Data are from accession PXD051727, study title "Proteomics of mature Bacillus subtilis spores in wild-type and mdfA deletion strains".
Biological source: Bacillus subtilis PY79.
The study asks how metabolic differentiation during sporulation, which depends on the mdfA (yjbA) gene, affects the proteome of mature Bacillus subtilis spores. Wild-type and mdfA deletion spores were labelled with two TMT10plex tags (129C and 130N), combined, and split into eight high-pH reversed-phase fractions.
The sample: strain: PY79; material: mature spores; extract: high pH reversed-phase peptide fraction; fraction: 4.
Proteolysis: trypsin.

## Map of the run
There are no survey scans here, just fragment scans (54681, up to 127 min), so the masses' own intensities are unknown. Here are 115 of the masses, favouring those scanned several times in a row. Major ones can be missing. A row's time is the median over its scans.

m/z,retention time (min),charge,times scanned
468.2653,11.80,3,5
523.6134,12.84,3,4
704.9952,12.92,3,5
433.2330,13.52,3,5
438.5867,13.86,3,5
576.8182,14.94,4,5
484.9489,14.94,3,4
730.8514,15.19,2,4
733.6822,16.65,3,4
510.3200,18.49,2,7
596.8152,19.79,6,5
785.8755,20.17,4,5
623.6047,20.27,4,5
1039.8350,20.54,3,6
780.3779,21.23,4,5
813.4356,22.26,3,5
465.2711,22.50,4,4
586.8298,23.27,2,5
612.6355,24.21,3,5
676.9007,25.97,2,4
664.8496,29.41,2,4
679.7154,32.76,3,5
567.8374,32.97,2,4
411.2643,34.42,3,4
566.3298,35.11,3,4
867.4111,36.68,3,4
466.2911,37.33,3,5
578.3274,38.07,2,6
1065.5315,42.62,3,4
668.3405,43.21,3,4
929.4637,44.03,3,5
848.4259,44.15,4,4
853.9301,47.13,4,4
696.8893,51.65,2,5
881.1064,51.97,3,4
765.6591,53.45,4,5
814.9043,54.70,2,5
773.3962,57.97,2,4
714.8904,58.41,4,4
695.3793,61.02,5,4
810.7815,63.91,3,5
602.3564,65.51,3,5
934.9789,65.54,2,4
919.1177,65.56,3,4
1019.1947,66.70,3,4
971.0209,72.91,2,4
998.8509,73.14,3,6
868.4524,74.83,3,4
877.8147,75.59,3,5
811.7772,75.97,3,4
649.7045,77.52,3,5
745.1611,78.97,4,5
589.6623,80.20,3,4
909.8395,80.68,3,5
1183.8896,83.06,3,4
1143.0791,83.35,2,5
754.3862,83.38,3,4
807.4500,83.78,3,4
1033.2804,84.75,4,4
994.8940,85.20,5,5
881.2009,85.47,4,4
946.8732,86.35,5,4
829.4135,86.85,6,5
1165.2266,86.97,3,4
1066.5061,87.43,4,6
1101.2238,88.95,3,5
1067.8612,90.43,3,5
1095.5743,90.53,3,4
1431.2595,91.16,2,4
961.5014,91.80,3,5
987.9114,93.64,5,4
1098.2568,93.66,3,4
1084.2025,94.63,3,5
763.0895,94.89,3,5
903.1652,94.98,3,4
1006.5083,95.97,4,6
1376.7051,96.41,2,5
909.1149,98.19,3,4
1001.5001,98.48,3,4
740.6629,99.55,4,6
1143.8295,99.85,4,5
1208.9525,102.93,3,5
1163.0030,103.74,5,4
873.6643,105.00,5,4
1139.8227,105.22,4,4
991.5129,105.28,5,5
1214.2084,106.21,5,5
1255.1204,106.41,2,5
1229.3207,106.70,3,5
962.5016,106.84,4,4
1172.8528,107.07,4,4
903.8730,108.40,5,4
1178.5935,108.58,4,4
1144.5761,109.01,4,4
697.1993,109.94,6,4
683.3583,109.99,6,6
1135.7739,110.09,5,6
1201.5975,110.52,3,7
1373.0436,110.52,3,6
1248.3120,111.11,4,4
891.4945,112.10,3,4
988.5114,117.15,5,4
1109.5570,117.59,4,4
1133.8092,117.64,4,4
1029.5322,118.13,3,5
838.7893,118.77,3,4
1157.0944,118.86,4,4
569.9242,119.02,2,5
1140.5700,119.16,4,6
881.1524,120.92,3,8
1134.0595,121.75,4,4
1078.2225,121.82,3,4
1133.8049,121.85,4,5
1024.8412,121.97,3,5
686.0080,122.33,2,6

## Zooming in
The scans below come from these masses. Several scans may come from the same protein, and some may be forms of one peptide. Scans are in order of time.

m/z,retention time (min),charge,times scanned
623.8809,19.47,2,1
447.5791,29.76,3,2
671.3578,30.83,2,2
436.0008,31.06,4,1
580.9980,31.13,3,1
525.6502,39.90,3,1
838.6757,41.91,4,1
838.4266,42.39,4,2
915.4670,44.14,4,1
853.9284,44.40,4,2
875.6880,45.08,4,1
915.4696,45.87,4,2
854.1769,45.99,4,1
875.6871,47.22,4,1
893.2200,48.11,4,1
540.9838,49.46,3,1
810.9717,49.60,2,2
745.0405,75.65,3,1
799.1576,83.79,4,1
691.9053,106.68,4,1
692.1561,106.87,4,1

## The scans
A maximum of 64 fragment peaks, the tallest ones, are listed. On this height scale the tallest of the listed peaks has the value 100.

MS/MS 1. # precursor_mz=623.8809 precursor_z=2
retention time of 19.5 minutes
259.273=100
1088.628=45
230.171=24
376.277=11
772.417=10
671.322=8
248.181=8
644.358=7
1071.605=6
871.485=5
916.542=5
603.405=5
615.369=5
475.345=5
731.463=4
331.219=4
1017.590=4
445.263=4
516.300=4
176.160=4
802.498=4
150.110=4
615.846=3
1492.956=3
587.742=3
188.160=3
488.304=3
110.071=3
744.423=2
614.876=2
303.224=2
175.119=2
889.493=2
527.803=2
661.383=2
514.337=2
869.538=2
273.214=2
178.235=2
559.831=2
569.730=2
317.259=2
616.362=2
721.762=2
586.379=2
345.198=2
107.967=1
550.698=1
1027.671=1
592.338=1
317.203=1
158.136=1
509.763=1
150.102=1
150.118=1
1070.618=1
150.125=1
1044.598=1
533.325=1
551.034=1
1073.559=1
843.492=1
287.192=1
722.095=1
Candidate: [TMT6plex]-TNAQQVK[TMT6plex], probability 99%
Protein: a variant or close relative of Small, acid-soluble spore protein gamma-type (sspE, P07784)
Interpreted peaks: y1 (376.28), y2 (475.35), y3 (603.41), y4 (731.46), y5 (802.50), y6 (916.54), b1 (331.22), b2 (445.26), b3 (516.30), b4 (644.36), b5 (772.42), b6 (871.49), y3-17 (586.38), a1 (303.22), a3 (488.30), a4 (616.36), a5 (744.42), a6 (843.49), precursor-18^2 (614.88), precursor-17^2 (615.37), cleaved tag (230.17)

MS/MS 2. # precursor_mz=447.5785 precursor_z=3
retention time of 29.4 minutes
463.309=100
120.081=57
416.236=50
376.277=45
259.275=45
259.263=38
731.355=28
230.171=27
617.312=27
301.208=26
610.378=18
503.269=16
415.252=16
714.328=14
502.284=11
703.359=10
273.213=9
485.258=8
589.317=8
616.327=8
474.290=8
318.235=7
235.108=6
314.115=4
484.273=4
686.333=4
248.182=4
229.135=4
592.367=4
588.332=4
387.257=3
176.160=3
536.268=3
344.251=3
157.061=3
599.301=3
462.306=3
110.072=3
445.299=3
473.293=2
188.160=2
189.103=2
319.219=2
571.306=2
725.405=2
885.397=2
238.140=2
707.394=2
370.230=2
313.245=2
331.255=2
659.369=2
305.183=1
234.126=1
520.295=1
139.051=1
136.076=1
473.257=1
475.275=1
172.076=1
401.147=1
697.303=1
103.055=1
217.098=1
Candidate: [TMT6plex]-ANSNN[Deamidated]FSK[TMT6plex], probability 45%; or [TMT6plex]-ANSN[Deamidated]NFSK[TMT6plex], probability 30%; or [TMT6plex]-AN[Deamidated]SNNFSK[TMT6plex], probability 20%
These differ only in where the modification sits.
Protein: Small, acid-soluble spore protein gamma-type (sspE, P07784)
Interpreted peaks for the first candidate: y1 (376.28), y2 (463.31), y3 (610.38), y4 (725.41), b1 (301.21), b2 (415.25), b3 (502.28), b4 (616.33), b5 (731.36), y2-18 (445.30), y3-18 (592.37), y4-18 (707.39), b3-18 (484.27), b3-17 (485.26), b4-17 (599.30), b5-17 (714.33), a1 (273.21), a2 (387.26), a3 (474.29), a4 (588.33), a5 (703.36), int(FS-18) (217.10), int(FS) (235.11), Imm-F (120.08), cleaved tag (230.17)

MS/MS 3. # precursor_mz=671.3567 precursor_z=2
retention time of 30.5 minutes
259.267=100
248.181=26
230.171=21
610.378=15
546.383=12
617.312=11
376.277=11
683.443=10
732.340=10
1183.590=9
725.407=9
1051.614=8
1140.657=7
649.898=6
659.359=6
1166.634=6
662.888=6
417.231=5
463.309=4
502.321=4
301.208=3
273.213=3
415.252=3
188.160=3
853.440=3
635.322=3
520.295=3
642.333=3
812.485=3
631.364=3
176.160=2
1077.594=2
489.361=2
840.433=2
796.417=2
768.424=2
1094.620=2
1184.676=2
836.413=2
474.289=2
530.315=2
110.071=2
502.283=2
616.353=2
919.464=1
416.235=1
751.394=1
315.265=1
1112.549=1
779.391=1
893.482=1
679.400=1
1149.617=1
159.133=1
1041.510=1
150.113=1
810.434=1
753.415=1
Candidate: [TMT6plex]-ANSN[Deamidated]N[Deamidated]FSK[TMT6plex], probability 99%
Protein: Small, acid-soluble spore protein gamma-type (sspE, P07784)
Interpreted peaks: y1 (376.28), y2 (463.31), y3 (610.38), y4 (725.41), y5 (840.43), y7 (1041.51), b1 (301.21), b2 (415.25), b3 (502.28), b4 (617.31), b5 (732.34), a1 (273.21), a3 (474.29), cleaved tag (230.17)

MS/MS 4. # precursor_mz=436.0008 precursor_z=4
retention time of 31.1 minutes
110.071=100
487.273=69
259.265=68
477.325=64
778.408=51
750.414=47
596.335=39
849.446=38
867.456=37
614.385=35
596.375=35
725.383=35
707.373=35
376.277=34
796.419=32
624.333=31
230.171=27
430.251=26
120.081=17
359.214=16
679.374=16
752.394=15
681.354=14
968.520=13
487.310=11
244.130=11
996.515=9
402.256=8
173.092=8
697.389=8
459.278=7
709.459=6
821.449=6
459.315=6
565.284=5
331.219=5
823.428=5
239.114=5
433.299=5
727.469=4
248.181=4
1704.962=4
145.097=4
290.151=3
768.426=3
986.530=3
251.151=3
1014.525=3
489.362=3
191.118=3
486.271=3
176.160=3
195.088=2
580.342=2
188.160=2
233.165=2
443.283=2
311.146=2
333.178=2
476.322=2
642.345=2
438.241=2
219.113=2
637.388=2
Candidate: [TMT6plex]-EAGHTAAFIHTK[TMT6plex], probability 99%
Protein: Putative dipeptidase YkvY (ykvY, O31689)
Interpreted peaks: y1 (376.28), y2 (477.33), y3 (614.39), y4 (727.47), b1 (359.21), b2 (430.25), b3 (487.27), b4 (624.33), b5 (725.38), b6 (796.42), b7 (867.46), b8 (1014.53), y2-18 (459.32), y3-18 (596.38), y4-18 (709.46), b5-18 (707.37), b6-18 (778.41), b7-18 (849.45), b8-18 (996.52), a1 (331.22), a2 (402.26), a3 (459.28), a4 (596.34), a5 (697.39), a6 (768.43), a8 (986.53), int(TA-28) (145.10), int(TA) (173.09), int(AF-28) (191.12), int(GH) (195.09), int(AF) (219.11), int(HT) (239.11), int(TAA) (244.13), int(IH) (251.15), int(AAF) (290.15), Imm-H (110.07), Imm-F (120.08), cleaved tag (230.17)

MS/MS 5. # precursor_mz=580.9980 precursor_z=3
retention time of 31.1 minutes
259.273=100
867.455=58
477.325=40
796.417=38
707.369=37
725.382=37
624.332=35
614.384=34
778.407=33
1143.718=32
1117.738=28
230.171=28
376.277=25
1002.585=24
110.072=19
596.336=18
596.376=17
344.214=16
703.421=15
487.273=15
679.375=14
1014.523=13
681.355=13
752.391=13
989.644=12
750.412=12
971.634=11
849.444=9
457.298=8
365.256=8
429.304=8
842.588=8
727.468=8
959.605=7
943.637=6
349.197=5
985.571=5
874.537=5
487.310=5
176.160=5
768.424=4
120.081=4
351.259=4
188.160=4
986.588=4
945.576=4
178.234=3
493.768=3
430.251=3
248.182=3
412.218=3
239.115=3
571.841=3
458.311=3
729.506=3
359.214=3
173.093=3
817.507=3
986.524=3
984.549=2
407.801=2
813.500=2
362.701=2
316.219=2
Same neutral mass as scan 4, in a different charge state and at about the same time. Recurring here: that scan's b5, b6, b7, b8, y1, y2, y3 and y4.
Candidate: [TMT6plex]-EAGHTAAFIHTK[TMT6plex], probability 99%
Protein: Putative dipeptidase YkvY (ykvY, O31689)
Interpreted peaks: y1 (376.28), y2 (477.33), y3 (614.38), y4 (727.47), y5 (874.54), y6 (945.58), b1 (359.21), b2 (430.25), b3 (487.27), b4 (624.33), b5 (725.38), b6 (796.42), b7 (867.46), b8 (1014.52), y3-18 (596.38), b5-18 (707.37), b6-18 (778.41), b7-18 (849.44), a4 (596.34), a6 (768.42), a8 (986.52), int(TA) (173.09), int(HT) (239.12), Imm-H (110.07), Imm-F (120.08), cleaved tag (230.17)

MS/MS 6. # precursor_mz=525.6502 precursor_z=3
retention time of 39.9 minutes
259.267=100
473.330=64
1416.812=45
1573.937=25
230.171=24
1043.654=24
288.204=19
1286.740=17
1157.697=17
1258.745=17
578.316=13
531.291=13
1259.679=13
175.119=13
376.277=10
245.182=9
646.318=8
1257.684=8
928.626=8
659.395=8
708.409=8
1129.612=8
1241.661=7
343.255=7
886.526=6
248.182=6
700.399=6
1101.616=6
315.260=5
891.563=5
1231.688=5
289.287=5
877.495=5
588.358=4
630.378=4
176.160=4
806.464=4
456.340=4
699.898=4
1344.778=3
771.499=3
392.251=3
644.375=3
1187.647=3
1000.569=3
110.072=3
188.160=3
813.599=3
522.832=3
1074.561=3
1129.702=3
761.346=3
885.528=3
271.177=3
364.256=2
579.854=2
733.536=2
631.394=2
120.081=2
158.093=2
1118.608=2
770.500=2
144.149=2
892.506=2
Candidate: [TMT6plex]-LIK[TMT6plex]DDNEIR selected as M+1, probability 99%
Protein: Putative dipeptidase YkvY (ykvY, O31689)
Interpreted peaks: y1 (175.12), y2 (288.20), y4 (531.29), y5 (646.32), y6 (761.35), y7 (1118.61), y8 (1231.69), b1 (343.26), b2 (456.34), b3 (813.60), b4 (928.63), b5 (1043.65), b6 (1157.70), b7 (1286.74), y1-17 (158.09), y2-17 (271.18), a1 (315.26), a6 (1129.70), a7 (1258.75), precursor (1573.94), cleaved tag (230.17)

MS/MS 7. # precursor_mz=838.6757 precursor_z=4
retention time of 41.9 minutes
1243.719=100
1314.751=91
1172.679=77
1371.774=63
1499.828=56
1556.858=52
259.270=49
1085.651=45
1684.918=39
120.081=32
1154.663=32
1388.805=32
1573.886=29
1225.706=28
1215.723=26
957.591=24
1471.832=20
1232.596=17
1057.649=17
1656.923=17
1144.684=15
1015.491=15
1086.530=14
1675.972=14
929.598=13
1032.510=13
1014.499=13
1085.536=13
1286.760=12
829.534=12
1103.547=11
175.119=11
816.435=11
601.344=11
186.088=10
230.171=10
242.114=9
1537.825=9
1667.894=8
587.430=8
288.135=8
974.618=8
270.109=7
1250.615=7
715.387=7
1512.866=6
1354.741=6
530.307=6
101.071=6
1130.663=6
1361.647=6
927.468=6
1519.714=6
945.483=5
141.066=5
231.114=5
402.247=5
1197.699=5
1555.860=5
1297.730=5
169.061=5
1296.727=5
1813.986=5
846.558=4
Candidate: [TMT6plex]-K[TMT6plex]QNQQSAAGQGQFGTEFASET[Dehydrated]DAQQVR, probability 35%; or [TMT6plex]-K[TMT6plex]QNQQSAAGQGQFGTEFASETD[Dehydrated]AQQVR, probability 20%; or [TMT6plex]-K[TMT6plex]QNQQSAAGQGQFGTEFASE[Dehydrated]TDAQQVR, probability 20%; or [TMT6plex]-K[TMT6plex]QNQQSAAGQGQFGTEFAS[Dehydrated]ETDAQQVR, probability 15%
These differ only in where the modification sits.
Protein: Small, acid-soluble spore protein gamma-type (sspE, P07784) (or a close relative)
Interpreted peaks for the first candidate: y1 (175.12), y3 (402.25), y4 (530.31), y5 (601.34), y9 (1015.49), y10 (1086.53), b1 (587.43), b3 (829.53), b4 (957.59), b5 (1085.65), b6 (1172.68), b7 (1243.72), b8 (1314.75), b9 (1371.77), b10 (1499.83), b11 (1556.86), b12 (1684.92), b6-18 (1154.66), b7-18 (1225.71), b8-17 (1297.73), b9-17 (1354.74), b12-17 (1667.89), b13-18 (1813.99), a4 (929.60), a5 (1057.65), a6 (1144.68), a7 (1215.72), a8 (1286.76), a12 (1656.92), int(GQ) (186.09), int(T[Dehydrated]DA) (270.11), Imm-Q (101.07), Imm-F (120.08), cleaved tag (230.17)

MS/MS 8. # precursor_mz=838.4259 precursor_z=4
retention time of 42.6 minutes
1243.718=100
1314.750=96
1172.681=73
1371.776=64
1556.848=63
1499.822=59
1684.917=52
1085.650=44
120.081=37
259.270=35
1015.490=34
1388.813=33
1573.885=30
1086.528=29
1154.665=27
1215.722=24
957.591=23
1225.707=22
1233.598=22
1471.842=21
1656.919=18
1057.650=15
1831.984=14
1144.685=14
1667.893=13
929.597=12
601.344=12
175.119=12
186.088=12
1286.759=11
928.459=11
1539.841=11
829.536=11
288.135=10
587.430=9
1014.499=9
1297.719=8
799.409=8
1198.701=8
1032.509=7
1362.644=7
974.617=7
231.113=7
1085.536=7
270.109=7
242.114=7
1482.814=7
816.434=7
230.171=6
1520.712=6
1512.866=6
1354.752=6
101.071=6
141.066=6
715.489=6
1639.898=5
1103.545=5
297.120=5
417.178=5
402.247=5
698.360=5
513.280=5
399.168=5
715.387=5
Candidate: unassigned

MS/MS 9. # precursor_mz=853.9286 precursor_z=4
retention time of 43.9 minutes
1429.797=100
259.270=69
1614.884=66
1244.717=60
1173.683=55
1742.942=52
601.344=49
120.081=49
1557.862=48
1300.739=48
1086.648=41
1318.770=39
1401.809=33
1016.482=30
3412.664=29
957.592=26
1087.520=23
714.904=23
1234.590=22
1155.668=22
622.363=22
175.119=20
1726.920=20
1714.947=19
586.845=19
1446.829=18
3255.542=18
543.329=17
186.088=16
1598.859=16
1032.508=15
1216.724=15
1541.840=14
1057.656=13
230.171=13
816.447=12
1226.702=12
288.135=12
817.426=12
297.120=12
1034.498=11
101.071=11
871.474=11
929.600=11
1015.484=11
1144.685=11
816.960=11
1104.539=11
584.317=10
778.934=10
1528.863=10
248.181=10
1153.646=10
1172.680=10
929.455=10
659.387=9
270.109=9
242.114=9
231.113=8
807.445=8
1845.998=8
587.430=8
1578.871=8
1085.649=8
Candidate: [TMT6plex]-K[TMT6plex]QNQQSASGQGQFGTEFASETNVQQVR, probability 60%; or something else, probability 40%
Protein: a variant or close relative of Small, acid-soluble spore protein gamma-type (sspE, P07784), if the peptide is right
Interpreted peaks: y1 (175.12), b1 (587.43), b4 (957.59), b5 (1085.65), b5^2 (543.33), b6 (1172.68), b6^2 (586.85), b7^2 (622.36), b7-17 (1226.70), a4 (929.60), a5 (1057.66), a6 (1144.69), Imm-Q (101.07), Imm-F (120.08), cleaved tag (230.17)

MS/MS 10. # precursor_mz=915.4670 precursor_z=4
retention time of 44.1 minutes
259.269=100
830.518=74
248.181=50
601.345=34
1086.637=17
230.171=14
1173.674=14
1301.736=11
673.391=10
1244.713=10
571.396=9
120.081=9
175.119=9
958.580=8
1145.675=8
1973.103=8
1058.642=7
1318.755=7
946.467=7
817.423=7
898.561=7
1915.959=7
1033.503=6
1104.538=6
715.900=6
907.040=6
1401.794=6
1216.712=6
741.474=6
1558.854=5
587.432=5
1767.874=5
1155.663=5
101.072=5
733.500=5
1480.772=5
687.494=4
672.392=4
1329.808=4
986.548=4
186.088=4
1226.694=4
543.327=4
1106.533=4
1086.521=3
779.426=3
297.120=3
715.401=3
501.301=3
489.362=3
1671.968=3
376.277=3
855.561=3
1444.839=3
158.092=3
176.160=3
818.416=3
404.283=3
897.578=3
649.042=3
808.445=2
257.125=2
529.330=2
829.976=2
Candidate: [TMT6plex]-K[TMT6plex]QN[Deamidated]QQSAAGQGQFGTEFASETN[Deamidated]AQQVSK[TMT6plex], probability 25%; or [TMT6plex]-K[TMT6plex]QN[Deamidated]QQSAAGQGQ[Deamidated]FGTEFASETNAQQVSK[TMT6plex], probability 20%; or [TMT6plex]-K[TMT6plex]QN[Deamidated]QQSAAGQGQFGTEFASETNAQQVSK[TMT6plex] selected as M+1, probability 15%; or [TMT6plex]-K[TMT6plex]QN[Deamidated]QQSAAGQGQFGTEFASETNAQ[Deamidated]QVSK[TMT6plex], probability 10%; or something else, probability 30%
Protein: a variant or close relative of Small, acid-soluble spore protein gamma-type (sspE, P07784), if the peptide is right
Interpreted peaks for the first candidate: y1 (376.28), b1 (587.43), b3 (830.52), b4 (958.58), b5 (1086.64), b6 (1173.67), b7 (1244.71), b11^2 (779.43), y7-18 (986.55), b6-18 (1155.66), b7-18 (1226.69), a2 (687.49), a5 (1058.64), a6 (1145.68), a7 (1216.71), int(AGQ) (257.13), Imm-Q (101.07), Imm-F (120.08), cleaved tag (230.17)

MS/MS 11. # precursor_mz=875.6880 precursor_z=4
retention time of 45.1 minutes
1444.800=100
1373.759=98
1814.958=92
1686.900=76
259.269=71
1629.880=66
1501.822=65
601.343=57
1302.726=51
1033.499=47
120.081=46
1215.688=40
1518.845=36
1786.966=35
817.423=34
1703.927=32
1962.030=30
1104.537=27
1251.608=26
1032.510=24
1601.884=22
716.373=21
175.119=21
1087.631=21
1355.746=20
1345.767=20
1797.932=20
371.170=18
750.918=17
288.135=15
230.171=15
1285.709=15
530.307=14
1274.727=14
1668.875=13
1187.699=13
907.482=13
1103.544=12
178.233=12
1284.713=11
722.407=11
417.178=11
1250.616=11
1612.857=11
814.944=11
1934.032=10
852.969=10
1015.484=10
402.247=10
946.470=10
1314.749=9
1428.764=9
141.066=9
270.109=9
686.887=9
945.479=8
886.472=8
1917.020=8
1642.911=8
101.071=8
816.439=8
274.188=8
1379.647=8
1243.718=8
Candidate: [TMT6plex]-K[TMT6plex]QN[Deamidated]QQSAAGQQGQFGTEFASETDAQQVR selected as M+1, probability 70%; or [TMT6plex]-K[TMT6plex]Q[Deamidated]NQQSAAGQQGQFGTEFASETDAQQVR selected as M+1, probability 15%; or something else, probability 15%
Protein: a variant or close relative of Small, acid-soluble spore protein gamma-type (sspE, P07784)
Interpreted peaks for the first candidate: y1 (175.12), y2 (274.19), y3 (402.25), y4 (530.31), y5 (601.34), y6 (716.37), y7 (817.42), y8 (946.47), y9 (1033.50), y10 (1104.54), y11 (1251.61), b9^2 (686.89), b10^2 (750.92), b11^2 (814.94), b13^2 (907.48), y9-18 (1015.48), b9-17 (1355.75), b12-17 (1668.88), int(GQQG) (371.17), Imm-Q (101.07), Imm-F (120.08), cleaved tag (230.17)

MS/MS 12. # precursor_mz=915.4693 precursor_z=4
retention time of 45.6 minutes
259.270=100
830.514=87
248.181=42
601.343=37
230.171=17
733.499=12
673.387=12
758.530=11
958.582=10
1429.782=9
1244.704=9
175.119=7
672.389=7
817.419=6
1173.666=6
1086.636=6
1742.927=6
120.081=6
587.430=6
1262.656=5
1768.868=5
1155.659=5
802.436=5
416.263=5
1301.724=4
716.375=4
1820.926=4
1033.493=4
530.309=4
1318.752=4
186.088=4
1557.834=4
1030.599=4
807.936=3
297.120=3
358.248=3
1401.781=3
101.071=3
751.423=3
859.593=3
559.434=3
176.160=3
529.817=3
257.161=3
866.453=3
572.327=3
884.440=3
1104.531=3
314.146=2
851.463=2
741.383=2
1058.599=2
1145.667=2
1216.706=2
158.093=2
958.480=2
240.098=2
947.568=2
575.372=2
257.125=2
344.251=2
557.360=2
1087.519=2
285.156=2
Candidate: [TMT6plex]-K[TMT6plex]QN[Deamidated]QQSAAGQGQFGTEFASETN[Deamidated]AQQVSK[TMT6plex], probability 20%; or [TMT6plex]-K[TMT6plex]QN[Deamidated]QQSAAGQGQFGTEFASETNAQQVSK[TMT6plex] selected as M+1, probability 10%; or [TMT6plex]-K[TMT6plex]QN[Deamidated]QQSAAGQGQ[Deamidated]FGTEFASETNAQQVSK[TMT6plex], probability 10%; or [TMT6plex]-K[TMT6plex]QN[Deamidated]QQSAAGQGQFGTEFASETNAQ[Deamidated]QVSK[TMT6plex], probability 5%; or something else, probability 55%
Protein: a variant or close relative of Small, acid-soluble spore protein gamma-type (sspE, P07784), if the peptide is right
Interpreted peaks for the first candidate: b1 (587.43), b2^2 (358.25), b3 (830.51), b4 (958.58), b5 (1086.64), b6 (1173.67), b7 (1244.70), b11 (1557.83), b6-18 (1155.66), a1 (559.43), a6 (1145.67), a7 (1216.71), int(AGQ) (257.13), int(QGQ) (314.15), Imm-Q (101.07), Imm-F (120.08), cleaved tag (230.17)

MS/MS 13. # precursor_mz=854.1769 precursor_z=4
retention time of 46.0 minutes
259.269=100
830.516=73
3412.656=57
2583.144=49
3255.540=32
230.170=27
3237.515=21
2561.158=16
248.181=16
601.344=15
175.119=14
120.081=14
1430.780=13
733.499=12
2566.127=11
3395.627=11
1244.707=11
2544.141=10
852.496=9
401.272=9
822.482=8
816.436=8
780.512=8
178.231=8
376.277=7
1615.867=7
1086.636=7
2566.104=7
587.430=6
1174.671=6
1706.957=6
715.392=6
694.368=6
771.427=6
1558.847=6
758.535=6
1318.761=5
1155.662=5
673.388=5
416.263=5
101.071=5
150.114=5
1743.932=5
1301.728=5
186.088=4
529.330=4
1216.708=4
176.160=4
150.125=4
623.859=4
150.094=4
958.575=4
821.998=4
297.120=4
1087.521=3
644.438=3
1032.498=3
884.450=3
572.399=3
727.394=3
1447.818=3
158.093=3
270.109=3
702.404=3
Candidate: [TMT6plex]-K[TMT6plex]QN[Deamidated]QQSASGQGQFGTEFASETNVQQVR, probability 55%; or [TMT6plex]-K[TMT6plex]Q[Deamidated]NQQSASGQGQFGTEFASETNVQQVR, probability 5%; or something else, probability 40%
These differ only in where the modification sits.
Protein: a variant or close relative of Small, acid-soluble spore protein gamma-type (sspE, P07784), if the peptide is right
Interpreted peaks for the first candidate: y1 (175.12), b1 (587.43), b3 (830.52), b4 (958.58), b5 (1086.64), b7 (1244.71), y1-17 (158.09), b6-18 (1155.66), a7 (1216.71), Imm-Q (101.07), Imm-F (120.08), cleaved tag (230.17)

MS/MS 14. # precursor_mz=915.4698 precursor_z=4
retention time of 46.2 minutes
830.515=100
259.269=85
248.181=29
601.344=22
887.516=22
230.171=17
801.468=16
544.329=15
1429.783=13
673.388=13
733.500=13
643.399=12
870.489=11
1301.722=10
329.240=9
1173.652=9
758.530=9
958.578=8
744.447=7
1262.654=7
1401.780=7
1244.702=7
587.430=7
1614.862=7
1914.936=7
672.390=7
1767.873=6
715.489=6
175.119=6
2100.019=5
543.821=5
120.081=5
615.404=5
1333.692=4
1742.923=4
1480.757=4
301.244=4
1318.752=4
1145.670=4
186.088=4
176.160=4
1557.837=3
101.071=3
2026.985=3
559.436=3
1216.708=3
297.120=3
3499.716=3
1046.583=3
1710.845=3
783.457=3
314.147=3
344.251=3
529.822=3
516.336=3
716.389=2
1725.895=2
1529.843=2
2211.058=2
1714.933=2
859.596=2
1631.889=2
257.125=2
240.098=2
Candidate: [TMT6plex]-K[TMT6plex]QN[Deamidated]QQSAAGQGQFGTEFASETN[Deamidated]AQQVSK[TMT6plex], probability 35%; or [TMT6plex]-K[TMT6plex]QN[Deamidated]QQSAAGQGQFGTEFASETNAQQVSK[TMT6plex] selected as M+1, probability 25%; or [TMT6plex]-K[TMT6plex]QN[Deamidated]QQSAAGQGQ[Deamidated]FGTEFASETNAQQVSK[TMT6plex], probability 15%; or something else, probability 25%
Protein: a variant or close relative of Small, acid-soluble spore protein gamma-type (sspE, P07784), if the peptide is right
Interpreted peaks for the first candidate: b1 (587.43), b2 (715.49), b3 (830.52), b4 (958.58), b5^2 (543.82), b7 (1244.70), b11 (1557.84), y5-17 (801.47), a1 (559.44), a7 (1216.71), a11 (1529.84), int(AGQ) (257.13), int(QGQ) (314.15), Imm-Q (101.07), Imm-F (120.08), cleaved tag (230.17)

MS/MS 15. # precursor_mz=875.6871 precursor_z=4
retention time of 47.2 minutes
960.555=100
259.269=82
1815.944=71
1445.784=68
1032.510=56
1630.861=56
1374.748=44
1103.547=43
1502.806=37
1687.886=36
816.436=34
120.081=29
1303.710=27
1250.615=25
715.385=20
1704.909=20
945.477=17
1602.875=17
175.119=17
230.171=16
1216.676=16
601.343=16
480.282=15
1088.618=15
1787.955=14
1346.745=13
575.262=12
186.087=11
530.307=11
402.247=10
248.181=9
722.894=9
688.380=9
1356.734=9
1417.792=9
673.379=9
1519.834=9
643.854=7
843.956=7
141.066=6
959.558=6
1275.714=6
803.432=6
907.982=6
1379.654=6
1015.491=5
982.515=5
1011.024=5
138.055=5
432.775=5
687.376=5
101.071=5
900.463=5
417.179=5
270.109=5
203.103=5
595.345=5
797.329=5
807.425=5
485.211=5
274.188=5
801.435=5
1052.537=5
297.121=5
Candidate: [TMT6plex]-K[TMT6plex]QN[Deamidated]Q[Deamidated]QSAAGQQGQFGTEFASETDAQQVR, probability 40%; or [TMT6plex]-K[TMT6plex]Q[Deamidated]N[Deamidated]QQSAAGQQGQFGTEFASETDAQQVR, probability 35%; or [TMT6plex]-K[TMT6plex]Q[Deamidated]NQ[Deamidated]QSAAGQQGQFGTEFASETDAQQVR, probability 10%
These differ only in where the modification sits.
Protein: a variant or close relative of Small, acid-soluble spore protein gamma-type (sspE, P07784)
Interpreted peaks for the first candidate: y1 (175.12), y2 (274.19), y3 (402.25), y4 (530.31), y5 (601.34), b4 (959.56), b4^2 (480.28), b9^2 (687.38), b13^2 (907.98), y9-18 (1015.49), Imm-Q (101.07), Imm-F (120.08), cleaved tag (230.17)

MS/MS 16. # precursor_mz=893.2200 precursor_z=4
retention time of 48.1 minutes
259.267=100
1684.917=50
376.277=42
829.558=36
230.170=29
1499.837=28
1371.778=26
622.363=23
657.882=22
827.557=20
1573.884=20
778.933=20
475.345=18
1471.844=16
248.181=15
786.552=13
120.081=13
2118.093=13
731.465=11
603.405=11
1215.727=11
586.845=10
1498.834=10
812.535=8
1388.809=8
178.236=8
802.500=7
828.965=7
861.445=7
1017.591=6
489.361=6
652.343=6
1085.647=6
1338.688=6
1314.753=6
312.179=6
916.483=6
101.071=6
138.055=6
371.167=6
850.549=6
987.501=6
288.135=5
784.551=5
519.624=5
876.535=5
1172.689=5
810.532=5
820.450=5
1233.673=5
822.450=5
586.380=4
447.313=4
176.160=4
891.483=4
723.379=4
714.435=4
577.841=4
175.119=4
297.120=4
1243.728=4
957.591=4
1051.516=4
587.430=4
Against scan 1, this peptide measures about 2323.10 Da heavier. Recurring here: that scan's y1, y2, y3, y4 and y5.
Candidate: [TMT6plex]-K[TMT6plex]QNQQSAAGQGQFGTEFASETNAQQVK[TMT6plex], probability 99%
Protein: a variant or close relative of Small, acid-soluble spore protein gamma-type (sspE, P07784)
Interpreted peaks: y1 (376.28), y2 (475.35), y3 (603.41), y4 (731.47), y5 (802.50), y7 (1017.59), y9 (1233.67), b1 (587.43), b4 (957.59), b5 (1085.65), b6 (1172.69), b6^2 (586.85), b7 (1243.73), b7^2 (622.36), b8 (1314.75), b8^2 (657.88), b9 (1371.78), b10 (1499.84), b11^2 (778.93), b12 (1684.92), y3-17 (586.38), y4-17 (714.44), b6-18^2 (577.84), a7 (1215.73), a10 (1471.84), int(QNQ) (371.17), Imm-Q (101.07), Imm-F (120.08), cleaved tag (230.17)

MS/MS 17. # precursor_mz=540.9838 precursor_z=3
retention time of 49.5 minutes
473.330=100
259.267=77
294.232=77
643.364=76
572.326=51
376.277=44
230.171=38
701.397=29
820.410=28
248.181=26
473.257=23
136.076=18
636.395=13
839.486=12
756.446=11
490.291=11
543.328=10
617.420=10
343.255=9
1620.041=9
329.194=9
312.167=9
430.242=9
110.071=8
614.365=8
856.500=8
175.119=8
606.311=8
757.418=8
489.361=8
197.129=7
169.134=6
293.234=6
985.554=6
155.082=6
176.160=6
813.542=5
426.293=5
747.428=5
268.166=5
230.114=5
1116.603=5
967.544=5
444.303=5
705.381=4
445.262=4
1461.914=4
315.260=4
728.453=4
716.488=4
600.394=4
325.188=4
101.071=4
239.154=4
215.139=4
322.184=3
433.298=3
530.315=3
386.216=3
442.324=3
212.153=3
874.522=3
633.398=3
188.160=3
Candidate: [TMT6plex]-DGAVALTQYPK[TMT6plex], probability 99%
Protein: Putative dipeptidase YkvY (ykvY, O31689)
Interpreted peaks: y1 (376.28), y2 (473.33), y3 (636.40), b3 (473.26), b4 (572.33), b5 (643.36), b6 (756.45), b8 (985.55), y4-17 (747.43), b7-18 (839.49), b8-18 (967.54), a3 (445.26), a6 (728.45), int(LT-18) (197.13), int(LT) (215.14), int(TQ) (230.11), Imm-Q (101.07), Imm-Y (136.08), cleaved tag (230.17)

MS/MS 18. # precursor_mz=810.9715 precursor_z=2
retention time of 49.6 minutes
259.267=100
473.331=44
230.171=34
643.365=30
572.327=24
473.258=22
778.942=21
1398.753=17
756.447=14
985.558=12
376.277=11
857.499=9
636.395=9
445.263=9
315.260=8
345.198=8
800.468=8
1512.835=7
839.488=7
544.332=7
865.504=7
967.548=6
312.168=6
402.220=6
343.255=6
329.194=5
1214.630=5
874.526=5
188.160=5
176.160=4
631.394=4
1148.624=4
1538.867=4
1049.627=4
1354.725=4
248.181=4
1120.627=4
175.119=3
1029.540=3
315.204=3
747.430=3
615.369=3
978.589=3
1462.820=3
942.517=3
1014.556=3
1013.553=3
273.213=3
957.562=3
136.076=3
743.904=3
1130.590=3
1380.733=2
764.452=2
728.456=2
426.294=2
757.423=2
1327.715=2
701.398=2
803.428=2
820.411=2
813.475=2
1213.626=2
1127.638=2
The same neutral mass as scan 17, at another charge and at about the same time. Shared peaks include that scan's b3, b4, b5, b6, b8, y1, y2 and y3.
Candidate: [TMT6plex]-DGAVALTQYPK[TMT6plex], probability 99%
Protein: Putative dipeptidase YkvY (ykvY, O31689)
Interpreted peaks: y1 (376.28), y2 (473.33), y3 (636.40), y4 (764.45), y5 (865.50), y6 (978.59), y7 (1049.63), b1 (345.20), b2 (402.22), b3 (473.26), b4 (572.33), b5 (643.37), b6 (756.45), b7 (857.50), b8 (985.56), b9 (1148.62), y4-17 (747.43), b7-18 (839.49), b8-18 (967.55), a3 (445.26), a4 (544.33), a5 (615.37), a6 (728.46), a8 (957.56), a9 (1120.63), Imm-Y (136.08), cleaved tag (230.17)
Apparently also in the isolation window: [TMT6plex]-LM[Oxidation]TNDVSALTPGR/2 at m/z 810.44, with y1 (175.12), y3 (329.19), y7 (701.40), y8 (800.47), b5 (820.41), y10 (1029.54), y11 (1130.59)

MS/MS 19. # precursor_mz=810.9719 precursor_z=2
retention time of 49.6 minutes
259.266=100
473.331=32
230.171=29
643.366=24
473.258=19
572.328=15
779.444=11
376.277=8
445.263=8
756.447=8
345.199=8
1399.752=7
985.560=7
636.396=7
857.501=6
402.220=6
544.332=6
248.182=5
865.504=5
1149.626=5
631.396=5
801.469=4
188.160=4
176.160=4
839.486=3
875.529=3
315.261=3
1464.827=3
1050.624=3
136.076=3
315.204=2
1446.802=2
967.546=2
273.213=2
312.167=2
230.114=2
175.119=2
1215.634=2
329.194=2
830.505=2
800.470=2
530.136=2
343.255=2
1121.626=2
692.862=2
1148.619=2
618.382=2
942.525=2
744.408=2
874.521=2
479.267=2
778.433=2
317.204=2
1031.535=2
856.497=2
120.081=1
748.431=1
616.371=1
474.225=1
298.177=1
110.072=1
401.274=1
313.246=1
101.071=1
Same neutral mass as scan 17, in a different charge state and at about the same time. The peaks in common include scan 17's b3, b4, b5, b6, b8, y1, y2 and y3.
Candidate: [TMT6plex]-DGAVALTQYPK[TMT6plex], probability 99%
Protein: Putative dipeptidase YkvY (ykvY, O31689)
Interpreted peaks: y1 (376.28), y2 (473.33), y3 (636.40), y5 (865.50), b1 (345.20), b2 (402.22), b3 (473.26), b4 (572.33), b5 (643.37), b6 (756.45), b7 (857.50), b8 (985.56), b9 (1148.62), y3-18 (618.38), b7-18 (839.49), b8-18 (967.55), a1 (317.20), a3 (445.26), a4 (544.33), int(TQ) (230.11), Imm-Q (101.07), Imm-Y (136.08), cleaved tag (230.17)

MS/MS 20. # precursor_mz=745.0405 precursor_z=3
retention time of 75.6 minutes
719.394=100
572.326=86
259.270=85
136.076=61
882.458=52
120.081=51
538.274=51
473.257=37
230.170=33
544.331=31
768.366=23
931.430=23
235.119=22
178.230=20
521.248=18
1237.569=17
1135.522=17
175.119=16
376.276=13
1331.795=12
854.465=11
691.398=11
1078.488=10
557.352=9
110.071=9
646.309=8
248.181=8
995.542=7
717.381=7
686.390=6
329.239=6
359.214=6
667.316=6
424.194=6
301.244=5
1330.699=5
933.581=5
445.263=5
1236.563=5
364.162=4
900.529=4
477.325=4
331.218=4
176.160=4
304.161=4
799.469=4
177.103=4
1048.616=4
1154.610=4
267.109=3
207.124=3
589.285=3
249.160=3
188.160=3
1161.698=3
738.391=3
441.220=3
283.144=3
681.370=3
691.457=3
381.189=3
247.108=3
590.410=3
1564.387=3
Candidate: [TMT6plex]-ENVFYLTGFYTEPHER selected as M+2, probability 99%
Protein: Putative dipeptidase YkvY (ykvY, O31689)
Interpreted peaks: y1 (175.12), y2 (304.16), y3 (441.22), y4 (538.27), y5 (667.32), y6 (768.37), y7 (931.43), y8 (1078.49), y9 (1135.52), y10 (1236.56), b1 (359.21), b2 (473.26), b3 (572.33), b4 (719.39), b5 (882.46), b6 (995.54), y3-17 (424.19), y4-17 (521.25), a1 (331.22), a2 (445.26), a3 (544.33), a4 (691.40), a5 (854.47), int(PH-28) (207.12), int(PH) (235.12), int(HE) (267.11), int(EPH) (364.16), Imm-H (110.07), Imm-F (120.08), Imm-Y (136.08), cleaved tag (230.17), y10 isotope (1237.57)

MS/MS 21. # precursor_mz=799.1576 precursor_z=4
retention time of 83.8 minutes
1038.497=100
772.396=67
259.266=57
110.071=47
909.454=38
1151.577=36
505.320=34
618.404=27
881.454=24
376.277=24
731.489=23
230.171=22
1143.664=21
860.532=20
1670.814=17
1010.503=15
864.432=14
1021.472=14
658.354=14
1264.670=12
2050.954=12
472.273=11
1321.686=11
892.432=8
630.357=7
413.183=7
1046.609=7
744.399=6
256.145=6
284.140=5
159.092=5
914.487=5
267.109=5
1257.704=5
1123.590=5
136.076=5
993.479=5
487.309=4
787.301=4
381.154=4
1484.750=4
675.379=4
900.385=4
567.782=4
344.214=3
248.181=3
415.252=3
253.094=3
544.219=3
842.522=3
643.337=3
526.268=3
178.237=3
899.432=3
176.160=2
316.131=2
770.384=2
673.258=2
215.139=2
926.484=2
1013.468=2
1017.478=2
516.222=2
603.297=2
Candidate: [TMT6plex]-NAGWNHEIIGYADHENPWELIEK[TMT6plex], probability 99%
Protein: Putative dipeptidase YkvY (ykvY, O31689)
Interpreted peaks: y1 (376.28), y2 (505.32), y3 (618.40), y4 (731.49), y5 (860.53), y6 (1046.61), y7 (1143.66), y8 (1257.70), b1 (344.21), b2 (415.25), b3 (472.27), b4 (658.35), b5 (772.40), b6 (909.45), b7 (1038.50), b8 (1151.58), b9 (1264.67), b10 (1321.69), b11 (1484.75), b13 (1670.81), b14^3 (603.30), b16 (2050.95), y2-18 (487.31), y5-18 (842.52), b6-17 (892.43), b7-17 (1021.47), b8-17^2 (567.78), b16-17^2 (1017.48), a4 (630.36), a5 (744.40), a6 (881.45), a7 (1010.50), a8 (1123.59), int(DH) (253.09), int(PW-28) (256.15), int(HE) (267.11), int(PW) (284.14), int(WE) (316.13), int(NHE) (381.15), int(PWE) (413.18), int(PWEL) (526.27), Imm-H (110.07), Imm-Y (136.08), Imm-W (159.09), cleaved tag (230.17)

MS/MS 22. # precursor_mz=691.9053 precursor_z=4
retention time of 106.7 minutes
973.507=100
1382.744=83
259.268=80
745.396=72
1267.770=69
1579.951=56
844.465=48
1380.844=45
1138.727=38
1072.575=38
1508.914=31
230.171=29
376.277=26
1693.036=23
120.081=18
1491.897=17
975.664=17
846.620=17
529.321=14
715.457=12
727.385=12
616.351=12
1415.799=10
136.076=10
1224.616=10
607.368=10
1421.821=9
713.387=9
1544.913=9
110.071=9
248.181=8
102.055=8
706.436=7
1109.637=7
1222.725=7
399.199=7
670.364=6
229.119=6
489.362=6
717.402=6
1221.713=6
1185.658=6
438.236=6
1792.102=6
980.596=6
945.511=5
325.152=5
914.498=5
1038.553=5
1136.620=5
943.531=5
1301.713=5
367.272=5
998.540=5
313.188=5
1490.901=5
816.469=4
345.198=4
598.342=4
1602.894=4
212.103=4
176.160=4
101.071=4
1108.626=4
Candidate: [TMT6plex]-EGISEVEVLAQIEYELK[TMT6plex]K[TMT6plex], probability 99%
Protein: Putative dipeptidase YkvY (ykvY, O31689)
Interpreted peaks: y1 (376.28), y2^2 (367.27), y3 (846.62), y4 (975.66), y5 (1138.73), y6 (1267.77), y7 (1380.84), y8 (1508.91), y9 (1579.95), y10 (1693.04), y11 (1792.10), b3 (529.32), b4 (616.35), b5 (745.40), b6 (844.47), b7 (973.51), b8 (1072.58), b9 (1185.66), y8-18 (1490.90), y8-17 (1491.90), y15-18^2 (1109.64), b4-18 (598.34), b5-18 (727.39), a5 (717.40), a6 (816.47), a7 (945.51), int(EV) (229.12), int(LAQ) (313.19), Imm-Q (101.07), Imm-E (102.06), Imm-Y (136.08), cleaved tag (230.17)

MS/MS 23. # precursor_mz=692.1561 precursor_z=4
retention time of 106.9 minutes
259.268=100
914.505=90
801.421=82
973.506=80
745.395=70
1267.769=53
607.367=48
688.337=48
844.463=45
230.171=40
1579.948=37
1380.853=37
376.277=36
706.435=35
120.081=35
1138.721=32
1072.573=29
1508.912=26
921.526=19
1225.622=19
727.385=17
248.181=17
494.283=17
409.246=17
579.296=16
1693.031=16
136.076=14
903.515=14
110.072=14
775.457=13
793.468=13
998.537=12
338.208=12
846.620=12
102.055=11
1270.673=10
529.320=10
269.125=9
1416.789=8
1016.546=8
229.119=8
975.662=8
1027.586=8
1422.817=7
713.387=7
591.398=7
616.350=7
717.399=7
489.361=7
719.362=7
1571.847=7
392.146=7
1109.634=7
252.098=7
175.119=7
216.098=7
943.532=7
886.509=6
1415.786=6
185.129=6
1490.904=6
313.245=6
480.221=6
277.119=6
Candidate: [TMT6plex]-EGISEVEVLAQIEYELK[TMT6plex]K[TMT6plex] selected as M+1, probability 99%
Protein: Putative dipeptidase YkvY (ykvY, O31689)
Interpreted peaks: y1 (376.28), y3 (846.62), y4 (975.66), y5 (1138.72), y6 (1267.77), y7 (1380.85), y8 (1508.91), y9 (1579.95), y10 (1693.03), b3 (529.32), b4 (616.35), b5 (745.40), b6 (844.46), b7 (973.51), b8 (1072.57), y8-18 (1490.90), y15-18^2 (1109.63), b5-18 (727.39), a5 (717.40), Imm-E (102.06), Imm-Y (136.08), cleaved tag (230.17)

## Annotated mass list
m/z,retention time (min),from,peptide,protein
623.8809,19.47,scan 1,[TMT6plex]-TNAQQVK[TMT6plex],a variant or close relative of sspE
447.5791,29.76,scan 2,[TMT6plex]-ANSNN[Deamidated]FSK[TMT6plex] (site uncertain),sspE
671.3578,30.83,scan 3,[TMT6plex]-ANSN[Deamidated]N[Deamidated]FSK[TMT6plex],sspE
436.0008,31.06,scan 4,[TMT6plex]-EAGHTAAFIHTK[TMT6plex],ykvY
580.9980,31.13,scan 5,[TMT6plex]-EAGHTAAFIHTK[TMT6plex],ykvY
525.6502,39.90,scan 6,[TMT6plex]-LIK[TMT6plex]DDNEIR selected as M+1,ykvY
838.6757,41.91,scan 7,[TMT6plex]-K[TMT6plex]QNQQSAAGQGQFGTEFASET[Dehydrated]DAQQVR (site uncertain),sspE (or a close relative)
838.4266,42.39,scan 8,unassigned,-
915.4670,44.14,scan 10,[TMT6plex]-K[TMT6plex]QN[Deamidated]QQSAAGQGQFGTEFASETN[Deamidated]AQQVSK[TMT6plex] (only a guess),"a variant or close relative of sspE, if the peptide is right"
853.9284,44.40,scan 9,[TMT6plex]-K[TMT6plex]QNQQSASGQGQFGTEFASETNVQQVR (uncertain),"a variant or close relative of sspE, if the peptide is right"
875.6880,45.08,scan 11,[TMT6plex]-K[TMT6plex]QN[Deamidated]QQSAAGQQGQFGTEFASETDAQQVR selected as M+1 (uncertain),a variant or close relative of sspE
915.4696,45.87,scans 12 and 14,[TMT6plex]-K[TMT6plex]QN[Deamidated]QQSAAGQGQFGTEFASETN[Deamidated]AQQVSK[TMT6plex] (only a guess),"a variant or close relative of sspE, if the peptide is right"
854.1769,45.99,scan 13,[TMT6plex]-K[TMT6plex]QN[Deamidated]QQSASGQGQFGTEFASETNVQQVR (uncertain),"a variant or close relative of sspE, if the peptide is right"
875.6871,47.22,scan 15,[TMT6plex]-K[TMT6plex]QN[Deamidated]Q[Deamidated]QSAAGQQGQFGTEFASETDAQQVR (site uncertain),a variant or close relative of sspE
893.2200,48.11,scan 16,[TMT6plex]-K[TMT6plex]QNQQSAAGQGQFGTEFASETNAQQVK[TMT6plex],a variant or close relative of sspE
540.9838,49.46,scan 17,[TMT6plex]-DGAVALTQYPK[TMT6plex],ykvY
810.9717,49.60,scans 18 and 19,[TMT6plex]-DGAVALTQYPK[TMT6plex],ykvY
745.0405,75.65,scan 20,[TMT6plex]-ENVFYLTGFYTEPHER selected as M+2,ykvY
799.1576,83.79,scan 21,[TMT6plex]-NAGWNHEIIGYADHENPWELIEK[TMT6plex],ykvY
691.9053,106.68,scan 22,[TMT6plex]-EGISEVEVLAQIEYELK[TMT6plex]K[TMT6plex],ykvY
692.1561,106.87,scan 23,[TMT6plex]-EGISEVEVLAQIEYELK[TMT6plex]K[TMT6plex] selected as M+1,ykvY

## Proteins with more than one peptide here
- Scans 1, 2, 3, 7, 11, 15 and 16: 5 peptides of Small, acid-soluble spore protein gamma-type (sspE, P07784) or of its close relatives. Scans 9, 10, 12, 13 and 14 may belong here too.
- Scans 4, 5, 6, 17, 18, 19, 20, 21, 22 and 23: 6 peptides of Putative dipeptidase YkvY (ykvY, O31689). These scans cover residues 13-40, 66-88, 136-144, 166-183 and 348-358 of its 363 residues.